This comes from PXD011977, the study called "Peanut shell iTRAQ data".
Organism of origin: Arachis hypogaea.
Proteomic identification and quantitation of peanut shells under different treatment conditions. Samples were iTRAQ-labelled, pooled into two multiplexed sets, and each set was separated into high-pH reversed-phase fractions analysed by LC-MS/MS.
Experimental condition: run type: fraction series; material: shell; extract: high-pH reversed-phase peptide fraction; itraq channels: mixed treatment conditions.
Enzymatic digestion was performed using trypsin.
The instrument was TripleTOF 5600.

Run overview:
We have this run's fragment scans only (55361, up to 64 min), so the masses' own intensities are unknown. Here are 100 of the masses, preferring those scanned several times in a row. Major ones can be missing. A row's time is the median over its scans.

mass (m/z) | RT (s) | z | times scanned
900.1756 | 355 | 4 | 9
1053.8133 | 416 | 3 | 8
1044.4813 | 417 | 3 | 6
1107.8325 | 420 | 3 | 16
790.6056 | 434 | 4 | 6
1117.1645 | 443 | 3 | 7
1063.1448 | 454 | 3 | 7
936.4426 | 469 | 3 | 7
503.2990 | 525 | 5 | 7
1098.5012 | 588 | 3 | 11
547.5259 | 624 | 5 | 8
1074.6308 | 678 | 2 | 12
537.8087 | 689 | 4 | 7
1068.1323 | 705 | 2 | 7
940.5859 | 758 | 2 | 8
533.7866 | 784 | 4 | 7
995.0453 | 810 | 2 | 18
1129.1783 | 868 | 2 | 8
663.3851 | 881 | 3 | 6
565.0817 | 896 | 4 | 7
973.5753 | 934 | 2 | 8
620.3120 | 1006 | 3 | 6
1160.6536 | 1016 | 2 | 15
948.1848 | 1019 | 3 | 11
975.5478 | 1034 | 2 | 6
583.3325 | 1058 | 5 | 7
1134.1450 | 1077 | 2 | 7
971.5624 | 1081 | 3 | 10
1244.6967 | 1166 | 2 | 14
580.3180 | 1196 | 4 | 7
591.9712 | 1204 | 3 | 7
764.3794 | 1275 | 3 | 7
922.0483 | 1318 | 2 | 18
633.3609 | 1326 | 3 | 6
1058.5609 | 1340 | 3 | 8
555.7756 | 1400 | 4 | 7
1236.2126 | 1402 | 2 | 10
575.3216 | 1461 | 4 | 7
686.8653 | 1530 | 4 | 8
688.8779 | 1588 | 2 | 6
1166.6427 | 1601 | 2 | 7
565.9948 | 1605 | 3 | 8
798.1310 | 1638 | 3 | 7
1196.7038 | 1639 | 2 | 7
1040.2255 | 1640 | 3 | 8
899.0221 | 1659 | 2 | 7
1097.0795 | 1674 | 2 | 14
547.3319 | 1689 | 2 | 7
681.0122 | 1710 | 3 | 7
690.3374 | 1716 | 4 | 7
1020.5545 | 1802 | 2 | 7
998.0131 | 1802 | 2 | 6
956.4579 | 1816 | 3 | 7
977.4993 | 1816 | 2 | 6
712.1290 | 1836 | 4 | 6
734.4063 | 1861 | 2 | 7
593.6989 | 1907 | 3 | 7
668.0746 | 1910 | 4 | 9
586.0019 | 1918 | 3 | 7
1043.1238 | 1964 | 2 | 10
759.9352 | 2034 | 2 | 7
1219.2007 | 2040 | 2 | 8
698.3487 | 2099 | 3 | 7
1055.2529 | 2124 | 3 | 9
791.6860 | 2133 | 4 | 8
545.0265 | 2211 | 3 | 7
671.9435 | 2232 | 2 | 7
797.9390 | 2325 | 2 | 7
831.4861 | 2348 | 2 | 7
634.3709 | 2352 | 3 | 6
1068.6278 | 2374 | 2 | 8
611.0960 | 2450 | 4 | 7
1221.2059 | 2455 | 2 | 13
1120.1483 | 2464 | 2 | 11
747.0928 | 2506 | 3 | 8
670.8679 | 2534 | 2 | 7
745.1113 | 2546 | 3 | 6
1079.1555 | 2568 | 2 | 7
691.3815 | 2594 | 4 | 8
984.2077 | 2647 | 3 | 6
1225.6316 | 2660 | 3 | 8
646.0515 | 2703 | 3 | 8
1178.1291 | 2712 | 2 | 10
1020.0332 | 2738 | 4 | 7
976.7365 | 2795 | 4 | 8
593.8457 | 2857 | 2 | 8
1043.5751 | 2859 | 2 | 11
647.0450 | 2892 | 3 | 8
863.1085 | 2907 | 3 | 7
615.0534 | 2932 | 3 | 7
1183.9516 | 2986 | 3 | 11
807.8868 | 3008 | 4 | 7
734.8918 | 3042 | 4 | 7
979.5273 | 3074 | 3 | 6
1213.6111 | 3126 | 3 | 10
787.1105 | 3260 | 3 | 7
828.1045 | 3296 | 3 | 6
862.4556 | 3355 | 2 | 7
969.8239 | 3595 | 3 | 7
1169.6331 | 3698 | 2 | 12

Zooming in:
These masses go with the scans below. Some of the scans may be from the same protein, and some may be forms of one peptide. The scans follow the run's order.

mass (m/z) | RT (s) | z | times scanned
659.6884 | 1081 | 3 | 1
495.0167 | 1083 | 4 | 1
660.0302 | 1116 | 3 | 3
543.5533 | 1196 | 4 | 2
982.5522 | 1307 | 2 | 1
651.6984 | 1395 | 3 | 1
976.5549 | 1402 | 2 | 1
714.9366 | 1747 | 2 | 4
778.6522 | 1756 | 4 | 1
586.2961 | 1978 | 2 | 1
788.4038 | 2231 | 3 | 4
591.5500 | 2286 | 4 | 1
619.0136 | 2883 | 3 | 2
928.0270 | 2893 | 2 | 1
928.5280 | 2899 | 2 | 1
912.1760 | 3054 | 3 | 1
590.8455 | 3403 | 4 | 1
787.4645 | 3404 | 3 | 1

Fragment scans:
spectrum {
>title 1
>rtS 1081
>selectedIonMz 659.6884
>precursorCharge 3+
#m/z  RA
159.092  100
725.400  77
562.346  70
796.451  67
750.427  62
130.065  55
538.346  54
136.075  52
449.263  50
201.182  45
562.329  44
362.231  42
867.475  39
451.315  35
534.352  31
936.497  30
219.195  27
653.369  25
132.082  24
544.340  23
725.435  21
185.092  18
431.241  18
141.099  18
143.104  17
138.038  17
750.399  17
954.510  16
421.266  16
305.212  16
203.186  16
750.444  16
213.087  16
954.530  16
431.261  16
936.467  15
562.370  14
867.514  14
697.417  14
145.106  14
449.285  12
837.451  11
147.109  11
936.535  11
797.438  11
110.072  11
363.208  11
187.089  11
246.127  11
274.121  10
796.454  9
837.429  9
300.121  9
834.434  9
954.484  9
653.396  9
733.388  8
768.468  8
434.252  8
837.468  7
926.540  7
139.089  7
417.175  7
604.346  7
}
Shortlist:
* (+304.21)-GSIYAASWSPDSK(+304.21) | 99%
Source protein: 66 kDa stress protein (Ahy_B09g099949, A0A444XV79)
Fragment ions: imm(Y) 136.075; imm(W) 159.092; int SP 185.092; int PD 213.087; cleaved tag 305.212; b1 362.231; a2 421.266; b2-H2O 431.261; b2 449.263; y1 451.315; a3 534.352; y2 538.346; b3-H2O 544.340; b3 562.346; y3 653.369; a4 697.417; b4 725.400; y4-NH3 733.388; y4 750.427; b5 796.451; y5 837.468; b6 867.475; b7-H2O 936.497; b7 954.510

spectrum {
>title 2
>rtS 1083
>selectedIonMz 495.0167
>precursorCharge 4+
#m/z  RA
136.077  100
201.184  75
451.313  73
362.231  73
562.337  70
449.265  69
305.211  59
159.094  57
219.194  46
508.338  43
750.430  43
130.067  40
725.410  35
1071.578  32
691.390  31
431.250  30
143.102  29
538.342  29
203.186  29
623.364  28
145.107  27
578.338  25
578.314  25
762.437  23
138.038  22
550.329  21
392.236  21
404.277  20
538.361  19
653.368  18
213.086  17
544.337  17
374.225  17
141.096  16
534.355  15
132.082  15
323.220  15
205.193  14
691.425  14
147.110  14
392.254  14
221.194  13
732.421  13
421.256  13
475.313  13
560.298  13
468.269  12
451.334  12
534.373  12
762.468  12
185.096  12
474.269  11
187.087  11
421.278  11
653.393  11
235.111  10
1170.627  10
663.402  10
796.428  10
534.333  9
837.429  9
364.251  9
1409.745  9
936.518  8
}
The same neutral mass as scan 1, at another charge and at about the same time. Recurring here: scan 1's b1, b2, b3, b4, y1, y2, y3 and y4.
Shortlist:
* (+304.21)-GSIYAASWSPDSK(+304.21) | 99%
Source protein: 66 kDa stress protein (Ahy_B09g099949, A0A444XV79)
Fragment ions: imm(Y) 136.077; imm(W) 159.094; cleaved tag 305.211; b1 362.231; a2 421.278; b2-H2O 431.250; b2 449.265; y1 451.313; a3 534.355; y2 538.342; b3-H2O 544.337; b3 562.337; y3 653.368; b4 725.410; y4-H2O 732.421; y4 750.430; b7-H2O 936.518

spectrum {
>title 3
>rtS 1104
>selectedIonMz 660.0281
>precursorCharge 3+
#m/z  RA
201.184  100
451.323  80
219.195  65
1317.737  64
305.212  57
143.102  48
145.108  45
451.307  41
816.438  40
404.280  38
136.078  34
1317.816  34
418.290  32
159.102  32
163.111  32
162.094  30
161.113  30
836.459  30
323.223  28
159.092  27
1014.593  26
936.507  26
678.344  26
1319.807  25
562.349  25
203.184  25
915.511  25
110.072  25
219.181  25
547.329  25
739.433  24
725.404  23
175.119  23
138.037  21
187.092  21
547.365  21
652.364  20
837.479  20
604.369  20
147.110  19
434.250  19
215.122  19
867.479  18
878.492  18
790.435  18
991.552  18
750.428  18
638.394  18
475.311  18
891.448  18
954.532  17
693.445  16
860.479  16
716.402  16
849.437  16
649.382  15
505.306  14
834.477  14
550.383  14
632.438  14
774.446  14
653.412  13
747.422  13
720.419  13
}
Shortlist:
* (+304.21)-GSIYAASWSPDSK(+304.21) via the M+1 peak | 60%
Source protein: 66 kDa stress protein (Ahy_B09g099949, A0A444XV79), if the peptide is right
Fragment ions: imm(Y) 136.078; imm(W) 159.092; cleaved tag 305.212; y1 451.323; b3 562.349; b4 725.404; y4 750.428; b6 867.479; b7-H2O 936.507; b7 954.532

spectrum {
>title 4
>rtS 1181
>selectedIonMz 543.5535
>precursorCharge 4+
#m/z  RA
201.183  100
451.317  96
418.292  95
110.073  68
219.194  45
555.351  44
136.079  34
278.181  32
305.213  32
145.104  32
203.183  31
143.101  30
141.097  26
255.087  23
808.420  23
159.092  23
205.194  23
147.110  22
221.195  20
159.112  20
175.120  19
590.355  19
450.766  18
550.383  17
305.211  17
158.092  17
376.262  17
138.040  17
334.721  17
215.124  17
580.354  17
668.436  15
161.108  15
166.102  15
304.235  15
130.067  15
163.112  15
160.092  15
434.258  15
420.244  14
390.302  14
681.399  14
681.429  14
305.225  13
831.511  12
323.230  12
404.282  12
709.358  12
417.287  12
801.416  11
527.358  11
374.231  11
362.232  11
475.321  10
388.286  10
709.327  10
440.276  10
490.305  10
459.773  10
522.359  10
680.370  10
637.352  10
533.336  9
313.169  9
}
Shortlist:
* (+304.21)-LHIYSVSGDTLTEK(+304.21) | 99%
Source protein: 66 kDa stress protein (Ahy_B09g099949, A0A444XV79)
Fragment ions: imm(H) 110.073; b2++ 278.181; cleaved tag 305.211; b3++ 334.721; a1 390.302; b1 418.292; b5-H2O++ 450.766; y1 451.317; b5++ 459.773; a2 527.358; b2 555.351; y2 580.354; b3 668.436; b10-H2O++ 680.370; y3 681.399; b4 831.511

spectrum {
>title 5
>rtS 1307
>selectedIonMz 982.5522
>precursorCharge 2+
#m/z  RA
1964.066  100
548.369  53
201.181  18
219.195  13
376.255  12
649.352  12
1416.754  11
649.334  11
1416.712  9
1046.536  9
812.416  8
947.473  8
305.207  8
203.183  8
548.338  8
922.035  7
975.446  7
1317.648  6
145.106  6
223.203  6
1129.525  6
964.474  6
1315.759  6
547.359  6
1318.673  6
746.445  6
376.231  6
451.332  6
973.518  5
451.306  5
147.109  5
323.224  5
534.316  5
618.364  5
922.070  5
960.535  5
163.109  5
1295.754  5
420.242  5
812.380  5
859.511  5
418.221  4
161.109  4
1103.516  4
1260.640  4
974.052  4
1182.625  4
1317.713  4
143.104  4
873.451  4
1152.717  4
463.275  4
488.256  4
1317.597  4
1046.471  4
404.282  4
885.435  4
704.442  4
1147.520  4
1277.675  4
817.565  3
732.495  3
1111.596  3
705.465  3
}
Shortlist:
* (+304.21)-ASADYYATLGVPK(+304.21) | 99%
Source protein: Chaperone protein DnaJ (Ahy_A07g037400, A0A445CIN8)
Fragment ions: b1 376.255; b2 463.275; b3 534.316; y2 548.369; b4 649.352; b5 812.416; precursor-NH3++ 974.052; b8-H2O 1129.525; b9 1260.640; y9 1315.759; b10 1317.648; b11 1416.712

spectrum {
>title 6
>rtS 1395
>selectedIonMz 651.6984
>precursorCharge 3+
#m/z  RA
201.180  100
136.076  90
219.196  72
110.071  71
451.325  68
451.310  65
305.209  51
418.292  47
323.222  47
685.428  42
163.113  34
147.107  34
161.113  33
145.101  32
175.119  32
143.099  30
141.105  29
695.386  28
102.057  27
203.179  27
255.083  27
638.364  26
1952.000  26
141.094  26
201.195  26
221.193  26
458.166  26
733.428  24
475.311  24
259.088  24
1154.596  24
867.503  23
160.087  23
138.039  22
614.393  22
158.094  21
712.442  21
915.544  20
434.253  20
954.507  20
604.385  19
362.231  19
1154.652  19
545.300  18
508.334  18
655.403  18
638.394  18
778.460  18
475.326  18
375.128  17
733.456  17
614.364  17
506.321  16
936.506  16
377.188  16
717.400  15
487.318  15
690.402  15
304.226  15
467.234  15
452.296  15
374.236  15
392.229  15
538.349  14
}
Shortlist:
* (+304.21)-IGYGTASEALAYK(+304.21) via the M+1 peak | 99%
Source protein: L-arabinokinase (Ahy_A06g030282, A0A445CVT7)
Fragment ions: imm(E) 102.057; imm(Y) 136.076; b1 418.292; y1 451.325; b2 475.311; y2 614.393; b3 638.394; y3 685.428; b6 867.503; b7-H2O 936.506; b7 954.507; b9 1154.596

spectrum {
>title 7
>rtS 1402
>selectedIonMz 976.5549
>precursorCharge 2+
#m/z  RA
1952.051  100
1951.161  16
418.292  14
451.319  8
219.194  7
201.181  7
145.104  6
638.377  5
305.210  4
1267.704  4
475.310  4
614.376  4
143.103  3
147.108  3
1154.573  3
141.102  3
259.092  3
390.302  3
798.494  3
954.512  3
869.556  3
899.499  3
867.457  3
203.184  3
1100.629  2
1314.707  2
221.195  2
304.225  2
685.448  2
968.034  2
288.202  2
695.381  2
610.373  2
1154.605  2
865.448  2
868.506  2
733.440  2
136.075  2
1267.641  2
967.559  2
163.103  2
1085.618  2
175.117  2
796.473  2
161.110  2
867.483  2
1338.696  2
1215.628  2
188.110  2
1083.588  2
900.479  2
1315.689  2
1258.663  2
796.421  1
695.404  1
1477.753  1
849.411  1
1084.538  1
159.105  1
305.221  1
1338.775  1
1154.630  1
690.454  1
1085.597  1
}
Shortlist:
* (+304.21)-IGYGTASEALAYK(+304.21) | 99%
Source protein: L-arabinokinase (Ahy_A06g030282, A0A445CVT7)
Fragment ions: imm(Y) 136.075; cleaved tag 305.210; a1 390.302; b1 418.292; y1 451.319; b2 475.310; a3 610.373; y2 614.376; b3 638.377; b4 695.404; y4 798.494; b6 867.483; y5 869.556; b7 954.512; precursor-H2O++ 967.559; precursor-NH3++ 968.034; y7 1085.618; b9 1154.605; b10 1267.704; y10 1314.707; b11 1338.696; y11 1477.753

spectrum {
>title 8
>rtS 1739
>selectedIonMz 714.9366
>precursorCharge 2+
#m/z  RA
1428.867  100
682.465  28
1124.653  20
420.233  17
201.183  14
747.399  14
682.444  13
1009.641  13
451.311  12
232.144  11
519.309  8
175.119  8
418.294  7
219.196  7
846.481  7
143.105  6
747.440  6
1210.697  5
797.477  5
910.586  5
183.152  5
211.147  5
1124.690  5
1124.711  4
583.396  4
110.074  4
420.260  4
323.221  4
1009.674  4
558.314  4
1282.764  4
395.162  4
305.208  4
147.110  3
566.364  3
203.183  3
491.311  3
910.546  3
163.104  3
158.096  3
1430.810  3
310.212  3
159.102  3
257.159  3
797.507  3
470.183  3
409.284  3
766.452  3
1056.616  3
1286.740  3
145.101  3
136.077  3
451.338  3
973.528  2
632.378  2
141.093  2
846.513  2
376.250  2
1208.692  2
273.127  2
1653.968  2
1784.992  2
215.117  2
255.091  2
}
Shortlist:
* (+304.21)-DVIDVPLVVR | 99%
Source protein: L-arabinokinase (Ahy_A06g030282, A0A445CVT7)
Fragment ions: y1-NH3 158.096; y1 175.119; y2-NH3 257.159; int VPL 310.212; int VPLV 409.284; b1 420.233; a2 491.311; b2 519.309; y5-NH3 566.364; y5 583.396; y6 682.465; y7 797.477; b5 846.481; y8 910.586; y9 1009.641; b7 1056.616; precursor 1428.867

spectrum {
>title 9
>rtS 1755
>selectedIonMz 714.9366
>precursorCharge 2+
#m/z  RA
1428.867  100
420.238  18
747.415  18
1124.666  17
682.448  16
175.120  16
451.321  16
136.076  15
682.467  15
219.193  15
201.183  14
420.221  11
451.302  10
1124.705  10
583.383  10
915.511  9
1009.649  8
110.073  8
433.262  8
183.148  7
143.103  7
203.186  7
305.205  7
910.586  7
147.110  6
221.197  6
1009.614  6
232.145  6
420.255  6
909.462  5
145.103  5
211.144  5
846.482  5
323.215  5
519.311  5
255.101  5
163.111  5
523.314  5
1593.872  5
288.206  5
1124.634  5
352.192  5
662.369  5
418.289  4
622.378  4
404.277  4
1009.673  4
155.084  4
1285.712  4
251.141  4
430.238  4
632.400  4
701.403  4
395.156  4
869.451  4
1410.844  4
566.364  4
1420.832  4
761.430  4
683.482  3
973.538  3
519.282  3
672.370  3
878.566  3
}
Same precursor as scan 8 and at about the same time. Shared peaks include that scan's b1, b2, b5, y1, y5, y6, y8 and y9.
Shortlist:
* (+304.21)-DVIDVPLVVR | 99%
Source protein: L-arabinokinase (Ahy_A06g030282, A0A445CVT7)
Fragment ions: y1 175.120; b1 420.238; b2 519.311; y5-NH3 566.364; y5 583.383; b3 632.400; y6 682.467; b4 747.415; b5 846.482; y8 910.586; y9 1009.649

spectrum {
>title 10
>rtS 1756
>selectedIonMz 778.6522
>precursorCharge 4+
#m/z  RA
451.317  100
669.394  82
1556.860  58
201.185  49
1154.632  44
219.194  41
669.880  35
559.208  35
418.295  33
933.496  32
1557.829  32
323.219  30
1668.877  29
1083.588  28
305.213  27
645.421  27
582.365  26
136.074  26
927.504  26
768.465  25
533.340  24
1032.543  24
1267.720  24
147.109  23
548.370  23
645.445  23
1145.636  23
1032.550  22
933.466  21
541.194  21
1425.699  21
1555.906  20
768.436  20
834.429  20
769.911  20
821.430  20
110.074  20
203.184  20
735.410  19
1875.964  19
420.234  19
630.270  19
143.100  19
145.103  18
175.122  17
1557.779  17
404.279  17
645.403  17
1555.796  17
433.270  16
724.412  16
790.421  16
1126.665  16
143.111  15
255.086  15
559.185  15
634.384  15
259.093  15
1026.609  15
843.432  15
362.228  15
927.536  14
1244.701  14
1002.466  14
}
Shortlist:
* (+304.21)-LISGDHVGALAMSEPN(+0.98)SGSDVVSMK(+304.21) via the M+1 peak | 50%
* (+304.21)-LISGDHVGALAMSEPNSGSDVVSMK(+304.21) via the M+2 peak | 40%
The 1 Da shift has two readings: isotope or deamidation.
Source protein: Isovaleryl-CoA dehydrogenase, mitochondrial (Ahy_B03g068491, A0A445A9V4)
Fragment ions (first sequence): imm(H) 110.074; cleaved tag 305.213; b1 418.295; y1 451.317; y2 582.365; y3 669.394; b11++ 669.880; b12++ 735.410; y4 768.465; b13-H2O++ 769.911; b14-H2O++ 834.429; b14++ 843.432; b6 927.536; b9 1154.632; b10 1267.720; y11 1425.699; precursor++ 1555.796; b13 1556.860

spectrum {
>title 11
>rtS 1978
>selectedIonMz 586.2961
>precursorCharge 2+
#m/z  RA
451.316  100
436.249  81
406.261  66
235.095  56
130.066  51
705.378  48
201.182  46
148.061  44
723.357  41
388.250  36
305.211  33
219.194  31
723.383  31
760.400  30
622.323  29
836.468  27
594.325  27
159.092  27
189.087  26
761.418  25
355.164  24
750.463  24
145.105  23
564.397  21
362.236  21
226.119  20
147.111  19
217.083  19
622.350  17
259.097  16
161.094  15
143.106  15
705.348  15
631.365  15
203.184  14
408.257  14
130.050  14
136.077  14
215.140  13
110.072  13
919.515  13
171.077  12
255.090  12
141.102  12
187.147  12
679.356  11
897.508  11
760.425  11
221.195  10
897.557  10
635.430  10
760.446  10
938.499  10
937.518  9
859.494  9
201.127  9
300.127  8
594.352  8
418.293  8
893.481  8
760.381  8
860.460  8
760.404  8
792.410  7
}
Shortlist:
* (+304.21)-MWTLTSE | 98%
Source protein: 66 kDa stress protein (Ahy_B09g099949, A0A444XV79)
Fragment ions: y1-H2O 130.050; y1 148.061; imm(W) 159.092; y2-H2O 217.083; y2 235.095; a1 408.257; b1 436.249; b2 622.323; b3-H2O 705.378; b3 723.383; b4 836.468; b5-H2O 919.515; b5 937.518

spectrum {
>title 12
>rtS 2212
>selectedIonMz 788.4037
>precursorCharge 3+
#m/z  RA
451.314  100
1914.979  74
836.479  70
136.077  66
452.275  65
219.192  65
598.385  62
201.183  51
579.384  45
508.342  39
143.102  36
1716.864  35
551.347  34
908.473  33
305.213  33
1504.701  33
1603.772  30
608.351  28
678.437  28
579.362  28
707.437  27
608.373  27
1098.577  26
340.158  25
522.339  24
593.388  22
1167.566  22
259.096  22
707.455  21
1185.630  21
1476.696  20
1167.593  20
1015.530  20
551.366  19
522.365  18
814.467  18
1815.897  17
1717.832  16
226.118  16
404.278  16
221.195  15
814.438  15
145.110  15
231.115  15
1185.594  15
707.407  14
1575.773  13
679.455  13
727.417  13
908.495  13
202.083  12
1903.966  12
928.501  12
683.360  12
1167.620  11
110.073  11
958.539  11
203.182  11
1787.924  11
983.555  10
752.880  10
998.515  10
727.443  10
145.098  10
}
Shortlist:
* (+304.21)-FVGVEFDSYSNSEFK(+304.21) | 99%
Source protein: Legume lectin domain-containing protein (Ahy_A09g041435, A0A445BCW5)
Fragment ions: imm(Y) 136.077; cleaved tag 305.213; y1 451.314; b1 452.275; b2 551.347; y2 598.385; b3 608.373; b4 707.437; y3 727.417; y4 814.467; b5 836.479; y5 928.501; b6 983.555; y6-NH3 998.515; y6 1015.530; b7 1098.577; b8-H2O 1167.593; b8 1185.594

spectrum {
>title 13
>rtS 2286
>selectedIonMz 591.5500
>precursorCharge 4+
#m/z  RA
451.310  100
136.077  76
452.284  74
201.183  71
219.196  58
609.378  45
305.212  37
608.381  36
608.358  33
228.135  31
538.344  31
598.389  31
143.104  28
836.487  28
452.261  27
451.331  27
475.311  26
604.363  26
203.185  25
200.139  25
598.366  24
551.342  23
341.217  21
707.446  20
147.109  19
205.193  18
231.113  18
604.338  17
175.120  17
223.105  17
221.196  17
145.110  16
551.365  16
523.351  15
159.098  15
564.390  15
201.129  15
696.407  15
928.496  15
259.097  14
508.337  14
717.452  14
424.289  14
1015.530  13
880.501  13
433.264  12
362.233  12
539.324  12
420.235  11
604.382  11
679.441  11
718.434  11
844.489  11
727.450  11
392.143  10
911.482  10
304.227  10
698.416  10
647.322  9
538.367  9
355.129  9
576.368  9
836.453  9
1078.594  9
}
Same neutral mass as scan 12, in a different charge state. Shared peaks include scan 12's b2, b3, b4, b5, y1, y2, y5 and y6.
Shortlist:
* (+304.21)-FVGVEFDSYSNSEFK(+304.21) | 99%
Source protein: Legume lectin domain-containing protein (Ahy_A09g041435, A0A445BCW5)
Fragment ions: imm(Y) 136.077; cleaved tag 305.212; a1 424.289; y1 451.310; b1 452.284; a2 523.351; b2 551.342; y2 598.389; b3 608.381; b4 707.446; b5 836.487; y5-NH3 911.482; y5 928.496; y6 1015.530

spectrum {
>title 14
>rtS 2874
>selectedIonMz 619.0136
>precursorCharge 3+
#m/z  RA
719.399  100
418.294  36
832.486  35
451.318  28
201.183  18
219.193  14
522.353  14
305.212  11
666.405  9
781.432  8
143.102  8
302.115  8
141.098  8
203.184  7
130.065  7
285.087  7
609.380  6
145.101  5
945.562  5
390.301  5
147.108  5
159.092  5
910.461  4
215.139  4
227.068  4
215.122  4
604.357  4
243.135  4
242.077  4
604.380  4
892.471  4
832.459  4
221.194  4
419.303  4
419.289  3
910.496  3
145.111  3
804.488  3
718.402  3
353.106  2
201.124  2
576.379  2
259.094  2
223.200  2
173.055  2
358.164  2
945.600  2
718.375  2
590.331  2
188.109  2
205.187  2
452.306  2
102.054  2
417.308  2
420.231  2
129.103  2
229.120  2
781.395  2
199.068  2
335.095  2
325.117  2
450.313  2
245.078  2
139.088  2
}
Shortlist:
* (+304.21)-IWDILEDGSAK(+304.21) | 99%
Source protein: 66 kDa stress protein (Ahy_B09g099949, A0A444XV79)
Fragment ions: imm(E) 102.054; imm(W) 159.092; int DG 173.055; int ED 245.078; cleaved tag 305.212; a1 390.301; b1 418.294; y1 451.318; y2 522.353; a2 576.379; b2 604.380; y3 609.380; y4 666.405; b3 719.399; y5 781.432; a4 804.488; b4 832.486; y6-H2O 892.471; y6 910.461; b5 945.562

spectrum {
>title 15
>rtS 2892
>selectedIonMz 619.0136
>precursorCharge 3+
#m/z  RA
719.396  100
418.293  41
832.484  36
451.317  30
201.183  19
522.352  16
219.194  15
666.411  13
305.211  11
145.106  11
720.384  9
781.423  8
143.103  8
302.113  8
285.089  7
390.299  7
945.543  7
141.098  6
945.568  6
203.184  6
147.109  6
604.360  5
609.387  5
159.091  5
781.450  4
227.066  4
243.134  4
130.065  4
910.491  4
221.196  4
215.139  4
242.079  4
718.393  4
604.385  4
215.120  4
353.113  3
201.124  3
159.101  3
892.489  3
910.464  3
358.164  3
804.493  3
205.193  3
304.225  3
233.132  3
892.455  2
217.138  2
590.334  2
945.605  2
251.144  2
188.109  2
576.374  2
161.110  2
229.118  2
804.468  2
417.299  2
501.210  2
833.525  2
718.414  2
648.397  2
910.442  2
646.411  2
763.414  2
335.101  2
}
Same precursor as scan 14 and at about the same time. The peaks in common include scan 14's b3, b4, b5, y1, y2, y3, y4 and y5.
Shortlist:
* (+304.21)-IWDILEDGSAK(+304.21) | 99%
Source protein: 66 kDa stress protein (Ahy_B09g099949, A0A444XV79)
Fragment ions: imm(W) 159.091; int DI-CO 201.124; int LE-CO 215.139; int DI 229.118; int LE 243.134; int WD 302.113; cleaved tag 305.211; a1 390.299; b1 418.293; y1 451.317; y2 522.352; a2 576.374; b2 604.385; y3 609.387; y4-H2O 648.397; y4 666.411; b3 719.396; y5-H2O 763.414; y5 781.423; a4 804.493; b4 832.484; y6-H2O 892.455; y6 910.491; b5 945.568

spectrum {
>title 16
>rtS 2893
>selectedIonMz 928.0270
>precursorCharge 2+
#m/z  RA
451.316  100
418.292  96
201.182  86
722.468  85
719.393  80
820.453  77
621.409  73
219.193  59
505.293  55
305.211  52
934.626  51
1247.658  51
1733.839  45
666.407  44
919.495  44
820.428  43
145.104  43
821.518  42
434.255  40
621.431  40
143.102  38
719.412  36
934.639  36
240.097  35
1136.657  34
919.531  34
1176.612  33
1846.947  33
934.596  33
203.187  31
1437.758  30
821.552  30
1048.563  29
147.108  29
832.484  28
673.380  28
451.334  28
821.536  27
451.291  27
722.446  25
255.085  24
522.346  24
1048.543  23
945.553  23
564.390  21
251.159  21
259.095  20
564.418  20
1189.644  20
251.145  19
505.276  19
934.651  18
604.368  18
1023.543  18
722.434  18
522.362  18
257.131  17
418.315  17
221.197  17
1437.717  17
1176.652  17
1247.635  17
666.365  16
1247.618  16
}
Same neutral mass as scan 14, at another charge and at about the same time. The peaks in common include scan 14's b1, b2, b3, b4, b5, y1, y2 and y4.
Shortlist:
* (+304.21)-IWDILEDGSAK(+304.21) | 99%
Source protein: 66 kDa stress protein (Ahy_B09g099949, A0A444XV79)
Fragment ions: cleaved tag 305.211; b1 418.292; y1 451.316; y2 522.362; b2 604.368; y4 666.407; y10++ 719.393; b3 719.412; b4 832.484; precursor-NH3++ 919.495; b5 945.553; y7 1023.543; y8 1136.657; b7 1189.644; y10 1437.758
Apparently also in the isolation window: (+304.21)-EAPAFVEQATEQQILVTGIK(+304.21) [z=3] - b2 505.293; b4 673.380; y4 722.468; b5 820.453; y5 821.536; y6 934.626; b7 1048.563; b8 1176.612; b9 1247.658; b14 1846.947

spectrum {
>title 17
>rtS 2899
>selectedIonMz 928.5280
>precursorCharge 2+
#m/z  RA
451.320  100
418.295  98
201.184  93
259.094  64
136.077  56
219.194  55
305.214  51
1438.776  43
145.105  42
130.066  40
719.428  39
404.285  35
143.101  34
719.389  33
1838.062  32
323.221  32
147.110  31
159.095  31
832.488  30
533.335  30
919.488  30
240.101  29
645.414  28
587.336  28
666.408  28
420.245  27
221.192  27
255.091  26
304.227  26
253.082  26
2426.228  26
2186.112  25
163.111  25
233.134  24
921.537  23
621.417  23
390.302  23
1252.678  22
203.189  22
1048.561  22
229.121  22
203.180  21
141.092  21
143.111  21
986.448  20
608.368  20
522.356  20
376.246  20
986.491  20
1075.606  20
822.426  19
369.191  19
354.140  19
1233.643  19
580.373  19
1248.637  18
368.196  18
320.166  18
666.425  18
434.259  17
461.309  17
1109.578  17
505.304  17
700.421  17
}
Shortlist:
* (+304.21)-IWDILEDGSAK(+304.21) via the M+1 peak | 99%
Source protein: 66 kDa stress protein (Ahy_B09g099949, A0A444XV79)
Fragment ions: cleaved tag 305.214; a1 390.302; b1 418.295; y1 451.320; y2 522.356; y4 666.408; b4 832.488; y9-H2O 1233.643

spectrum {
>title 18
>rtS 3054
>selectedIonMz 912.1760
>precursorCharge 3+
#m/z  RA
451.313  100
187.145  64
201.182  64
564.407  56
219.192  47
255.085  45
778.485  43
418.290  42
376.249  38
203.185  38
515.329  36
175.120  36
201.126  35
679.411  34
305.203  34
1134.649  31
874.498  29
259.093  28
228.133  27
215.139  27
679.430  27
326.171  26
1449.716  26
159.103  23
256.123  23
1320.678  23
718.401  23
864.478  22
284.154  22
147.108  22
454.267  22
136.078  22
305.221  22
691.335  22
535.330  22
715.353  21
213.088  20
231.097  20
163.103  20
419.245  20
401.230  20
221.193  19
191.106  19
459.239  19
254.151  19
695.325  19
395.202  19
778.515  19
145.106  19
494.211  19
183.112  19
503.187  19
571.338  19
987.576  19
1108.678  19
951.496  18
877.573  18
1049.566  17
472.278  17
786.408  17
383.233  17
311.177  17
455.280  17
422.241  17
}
Shortlist:
* TLSVAVINESGDINTITEVVDLK(+304.21) | 90%
Source protein: Legume lectin domain-containing protein (Ahy_A09g041435, A0A445BCW5)
Fragment ions: a2 187.145; b2 215.139; b4-H2O 383.233; y1 451.313; b5-H2O 454.267; b5 472.278; y2 564.407; b6 571.338; y3 679.430; y4 778.485; y5 877.573

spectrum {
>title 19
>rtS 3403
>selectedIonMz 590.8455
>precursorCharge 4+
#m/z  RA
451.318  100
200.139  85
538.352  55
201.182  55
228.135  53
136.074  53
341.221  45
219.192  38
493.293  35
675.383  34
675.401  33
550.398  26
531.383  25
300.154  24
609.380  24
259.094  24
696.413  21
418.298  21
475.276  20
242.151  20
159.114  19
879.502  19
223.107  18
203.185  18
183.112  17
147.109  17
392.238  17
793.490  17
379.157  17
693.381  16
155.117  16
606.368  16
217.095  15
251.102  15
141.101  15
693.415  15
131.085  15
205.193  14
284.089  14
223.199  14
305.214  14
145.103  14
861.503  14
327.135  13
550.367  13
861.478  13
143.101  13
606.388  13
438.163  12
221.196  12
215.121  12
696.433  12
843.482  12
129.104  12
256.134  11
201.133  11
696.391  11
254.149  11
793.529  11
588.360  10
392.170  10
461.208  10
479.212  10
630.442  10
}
Shortlist:
* (+304.21)-STISVSYLDAILGSVVK(+304.21) | 90%
Source protein: Chaperone protein DnaJ (Ahy_A07g037400, A0A445CIN8)
Fragment ions: imm(Y) 136.074; int LDA 300.154; b1 392.238; y1 451.318; b2-H2O 475.276; int SYLD 479.212; b2 493.293; b3-H2O 588.360; b3 606.368; b4-H2O 675.401; b4 693.415; b6-H2O 861.503; b6 879.502

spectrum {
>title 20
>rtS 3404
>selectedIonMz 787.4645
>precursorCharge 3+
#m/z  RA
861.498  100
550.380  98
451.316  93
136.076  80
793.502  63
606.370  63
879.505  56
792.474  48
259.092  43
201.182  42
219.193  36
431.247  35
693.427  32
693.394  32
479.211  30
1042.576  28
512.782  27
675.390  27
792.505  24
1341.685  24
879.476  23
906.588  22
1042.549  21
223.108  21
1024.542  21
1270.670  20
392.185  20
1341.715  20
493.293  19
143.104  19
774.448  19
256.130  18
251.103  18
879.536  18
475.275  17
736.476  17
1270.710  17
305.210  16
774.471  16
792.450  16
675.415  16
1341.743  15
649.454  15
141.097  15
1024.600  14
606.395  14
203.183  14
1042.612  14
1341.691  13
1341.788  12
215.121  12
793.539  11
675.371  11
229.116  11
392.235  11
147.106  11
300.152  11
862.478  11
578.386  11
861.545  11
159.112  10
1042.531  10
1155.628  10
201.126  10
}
The same neutral mass as scan 19, in a different charge state and at about the same time. The peaks in common include scan 19's b2, b3, b6 and y1.
Shortlist:
* (+304.21)-STISVSYLDAILGSVVK(+304.21) | 99%
Source protein: Chaperone protein DnaJ (Ahy_A07g037400, A0A445CIN8)
Fragment ions: imm(Y) 136.076; int SY-CO 223.108; int LD 229.116; int SY 251.103; int LDA 300.152; cleaved tag 305.210; y1 451.316; b2-H2O 475.275; int SYLD 479.211; b2 493.293; y2 550.380; a3 578.386; b3 606.370; y3 649.454; b4-H2O 675.390; y4 736.476; b5-H2O 774.471; b5 792.474; y5 793.502; b6-H2O 861.498; b6 879.505; y6 906.588; b7-H2O 1024.542; b7 1042.576; b9 1270.670; b10 1341.715

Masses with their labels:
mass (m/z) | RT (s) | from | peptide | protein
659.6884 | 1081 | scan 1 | (+304.21)-GSIYAASWSPDSK(+304.21) | 66 kDa stress protein (A0A444XV79)
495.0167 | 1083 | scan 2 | (+304.21)-GSIYAASWSPDSK(+304.21) | 66 kDa stress protein (A0A444XV79)
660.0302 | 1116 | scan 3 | (+304.21)-GSIYAASWSPDSK(+304.21) via the M+1 peak (uncertain) | 66 kDa stress protein (A0A444XV79), if the peptide is right
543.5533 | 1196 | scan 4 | (+304.21)-LHIYSVSGDTLTEK(+304.21) | 66 kDa stress protein (A0A444XV79)
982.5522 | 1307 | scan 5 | (+304.21)-ASADYYATLGVPK(+304.21) | Chaperone protein DnaJ (A0A445CIN8)
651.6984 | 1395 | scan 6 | (+304.21)-IGYGTASEALAYK(+304.21) via the M+1 peak | L-arabinokinase (A0A445CVT7)
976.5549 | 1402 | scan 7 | (+304.21)-IGYGTASEALAYK(+304.21) | L-arabinokinase (A0A445CVT7)
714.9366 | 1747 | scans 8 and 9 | (+304.21)-DVIDVPLVVR | L-arabinokinase (A0A445CVT7)
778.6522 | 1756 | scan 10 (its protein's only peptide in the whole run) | (+304.21)-LISGDHVGALAMSEPN(+0.98)SGSDVVSMK(+304.21) via the M+1 peak (uncertain) | Isovaleryl-CoA dehydrogenase, mitochondrial (A0A445A9V4) (rests on one peptide)
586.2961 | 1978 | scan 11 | (+304.21)-MWTLTSE | 66 kDa stress protein (A0A444XV79)
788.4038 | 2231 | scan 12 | (+304.21)-FVGVEFDSYSNSEFK(+304.21) | Legume lectin domain-containing protein (A0A445BCW5)
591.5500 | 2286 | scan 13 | (+304.21)-FVGVEFDSYSNSEFK(+304.21) | Legume lectin domain-containing protein (A0A445BCW5)
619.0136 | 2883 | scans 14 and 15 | (+304.21)-IWDILEDGSAK(+304.21) | 66 kDa stress protein (A0A444XV79)
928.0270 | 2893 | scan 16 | (+304.21)-IWDILEDGSAK(+304.21) | 66 kDa stress protein (A0A444XV79)
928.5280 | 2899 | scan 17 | (+304.21)-IWDILEDGSAK(+304.21) via the M+1 peak | 66 kDa stress protein (A0A444XV79)
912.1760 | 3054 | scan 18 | TLSVAVINESGDINTITEVVDLK(+304.21) | Legume lectin domain-containing protein (A0A445BCW5)
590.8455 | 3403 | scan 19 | (+304.21)-STISVSYLDAILGSVVK(+304.21) | Chaperone protein DnaJ (A0A445CIN8)
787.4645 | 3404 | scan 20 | (+304.21)-STISVSYLDAILGSVVK(+304.21) | Chaperone protein DnaJ (A0A445CIN8)

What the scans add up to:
- Scans 1, 2, 4, 11, 14, 15, 16 and 17: 4 peptides of 66 kDa stress protein (Ahy_B09g099949, A0A444XV79). These scans cover residues 234-246, 259-269, 471-484 and 603-609 of its 609 residues. Scan 3 may belong here too.
- Scans 5, 19 and 20: 2 peptides of Chaperone protein DnaJ (Ahy_A07g037400, A0A445CIN8). These scans cover residues 71-83 and 346-362 of its 521 residues.
- Scans 6, 7, 8 and 9: 2 peptides of L-arabinokinase (Ahy_A06g030282, A0A445CVT7). These scans cover residues 193-202 and 286-298 of its 989 residues.
- Scans 12, 13 and 18: 2 peptides of Legume lectin domain-containing protein (Ahy_A09g041435, A0A445BCW5). These scans cover residues 370-384 and 426-448 of its 529 residues.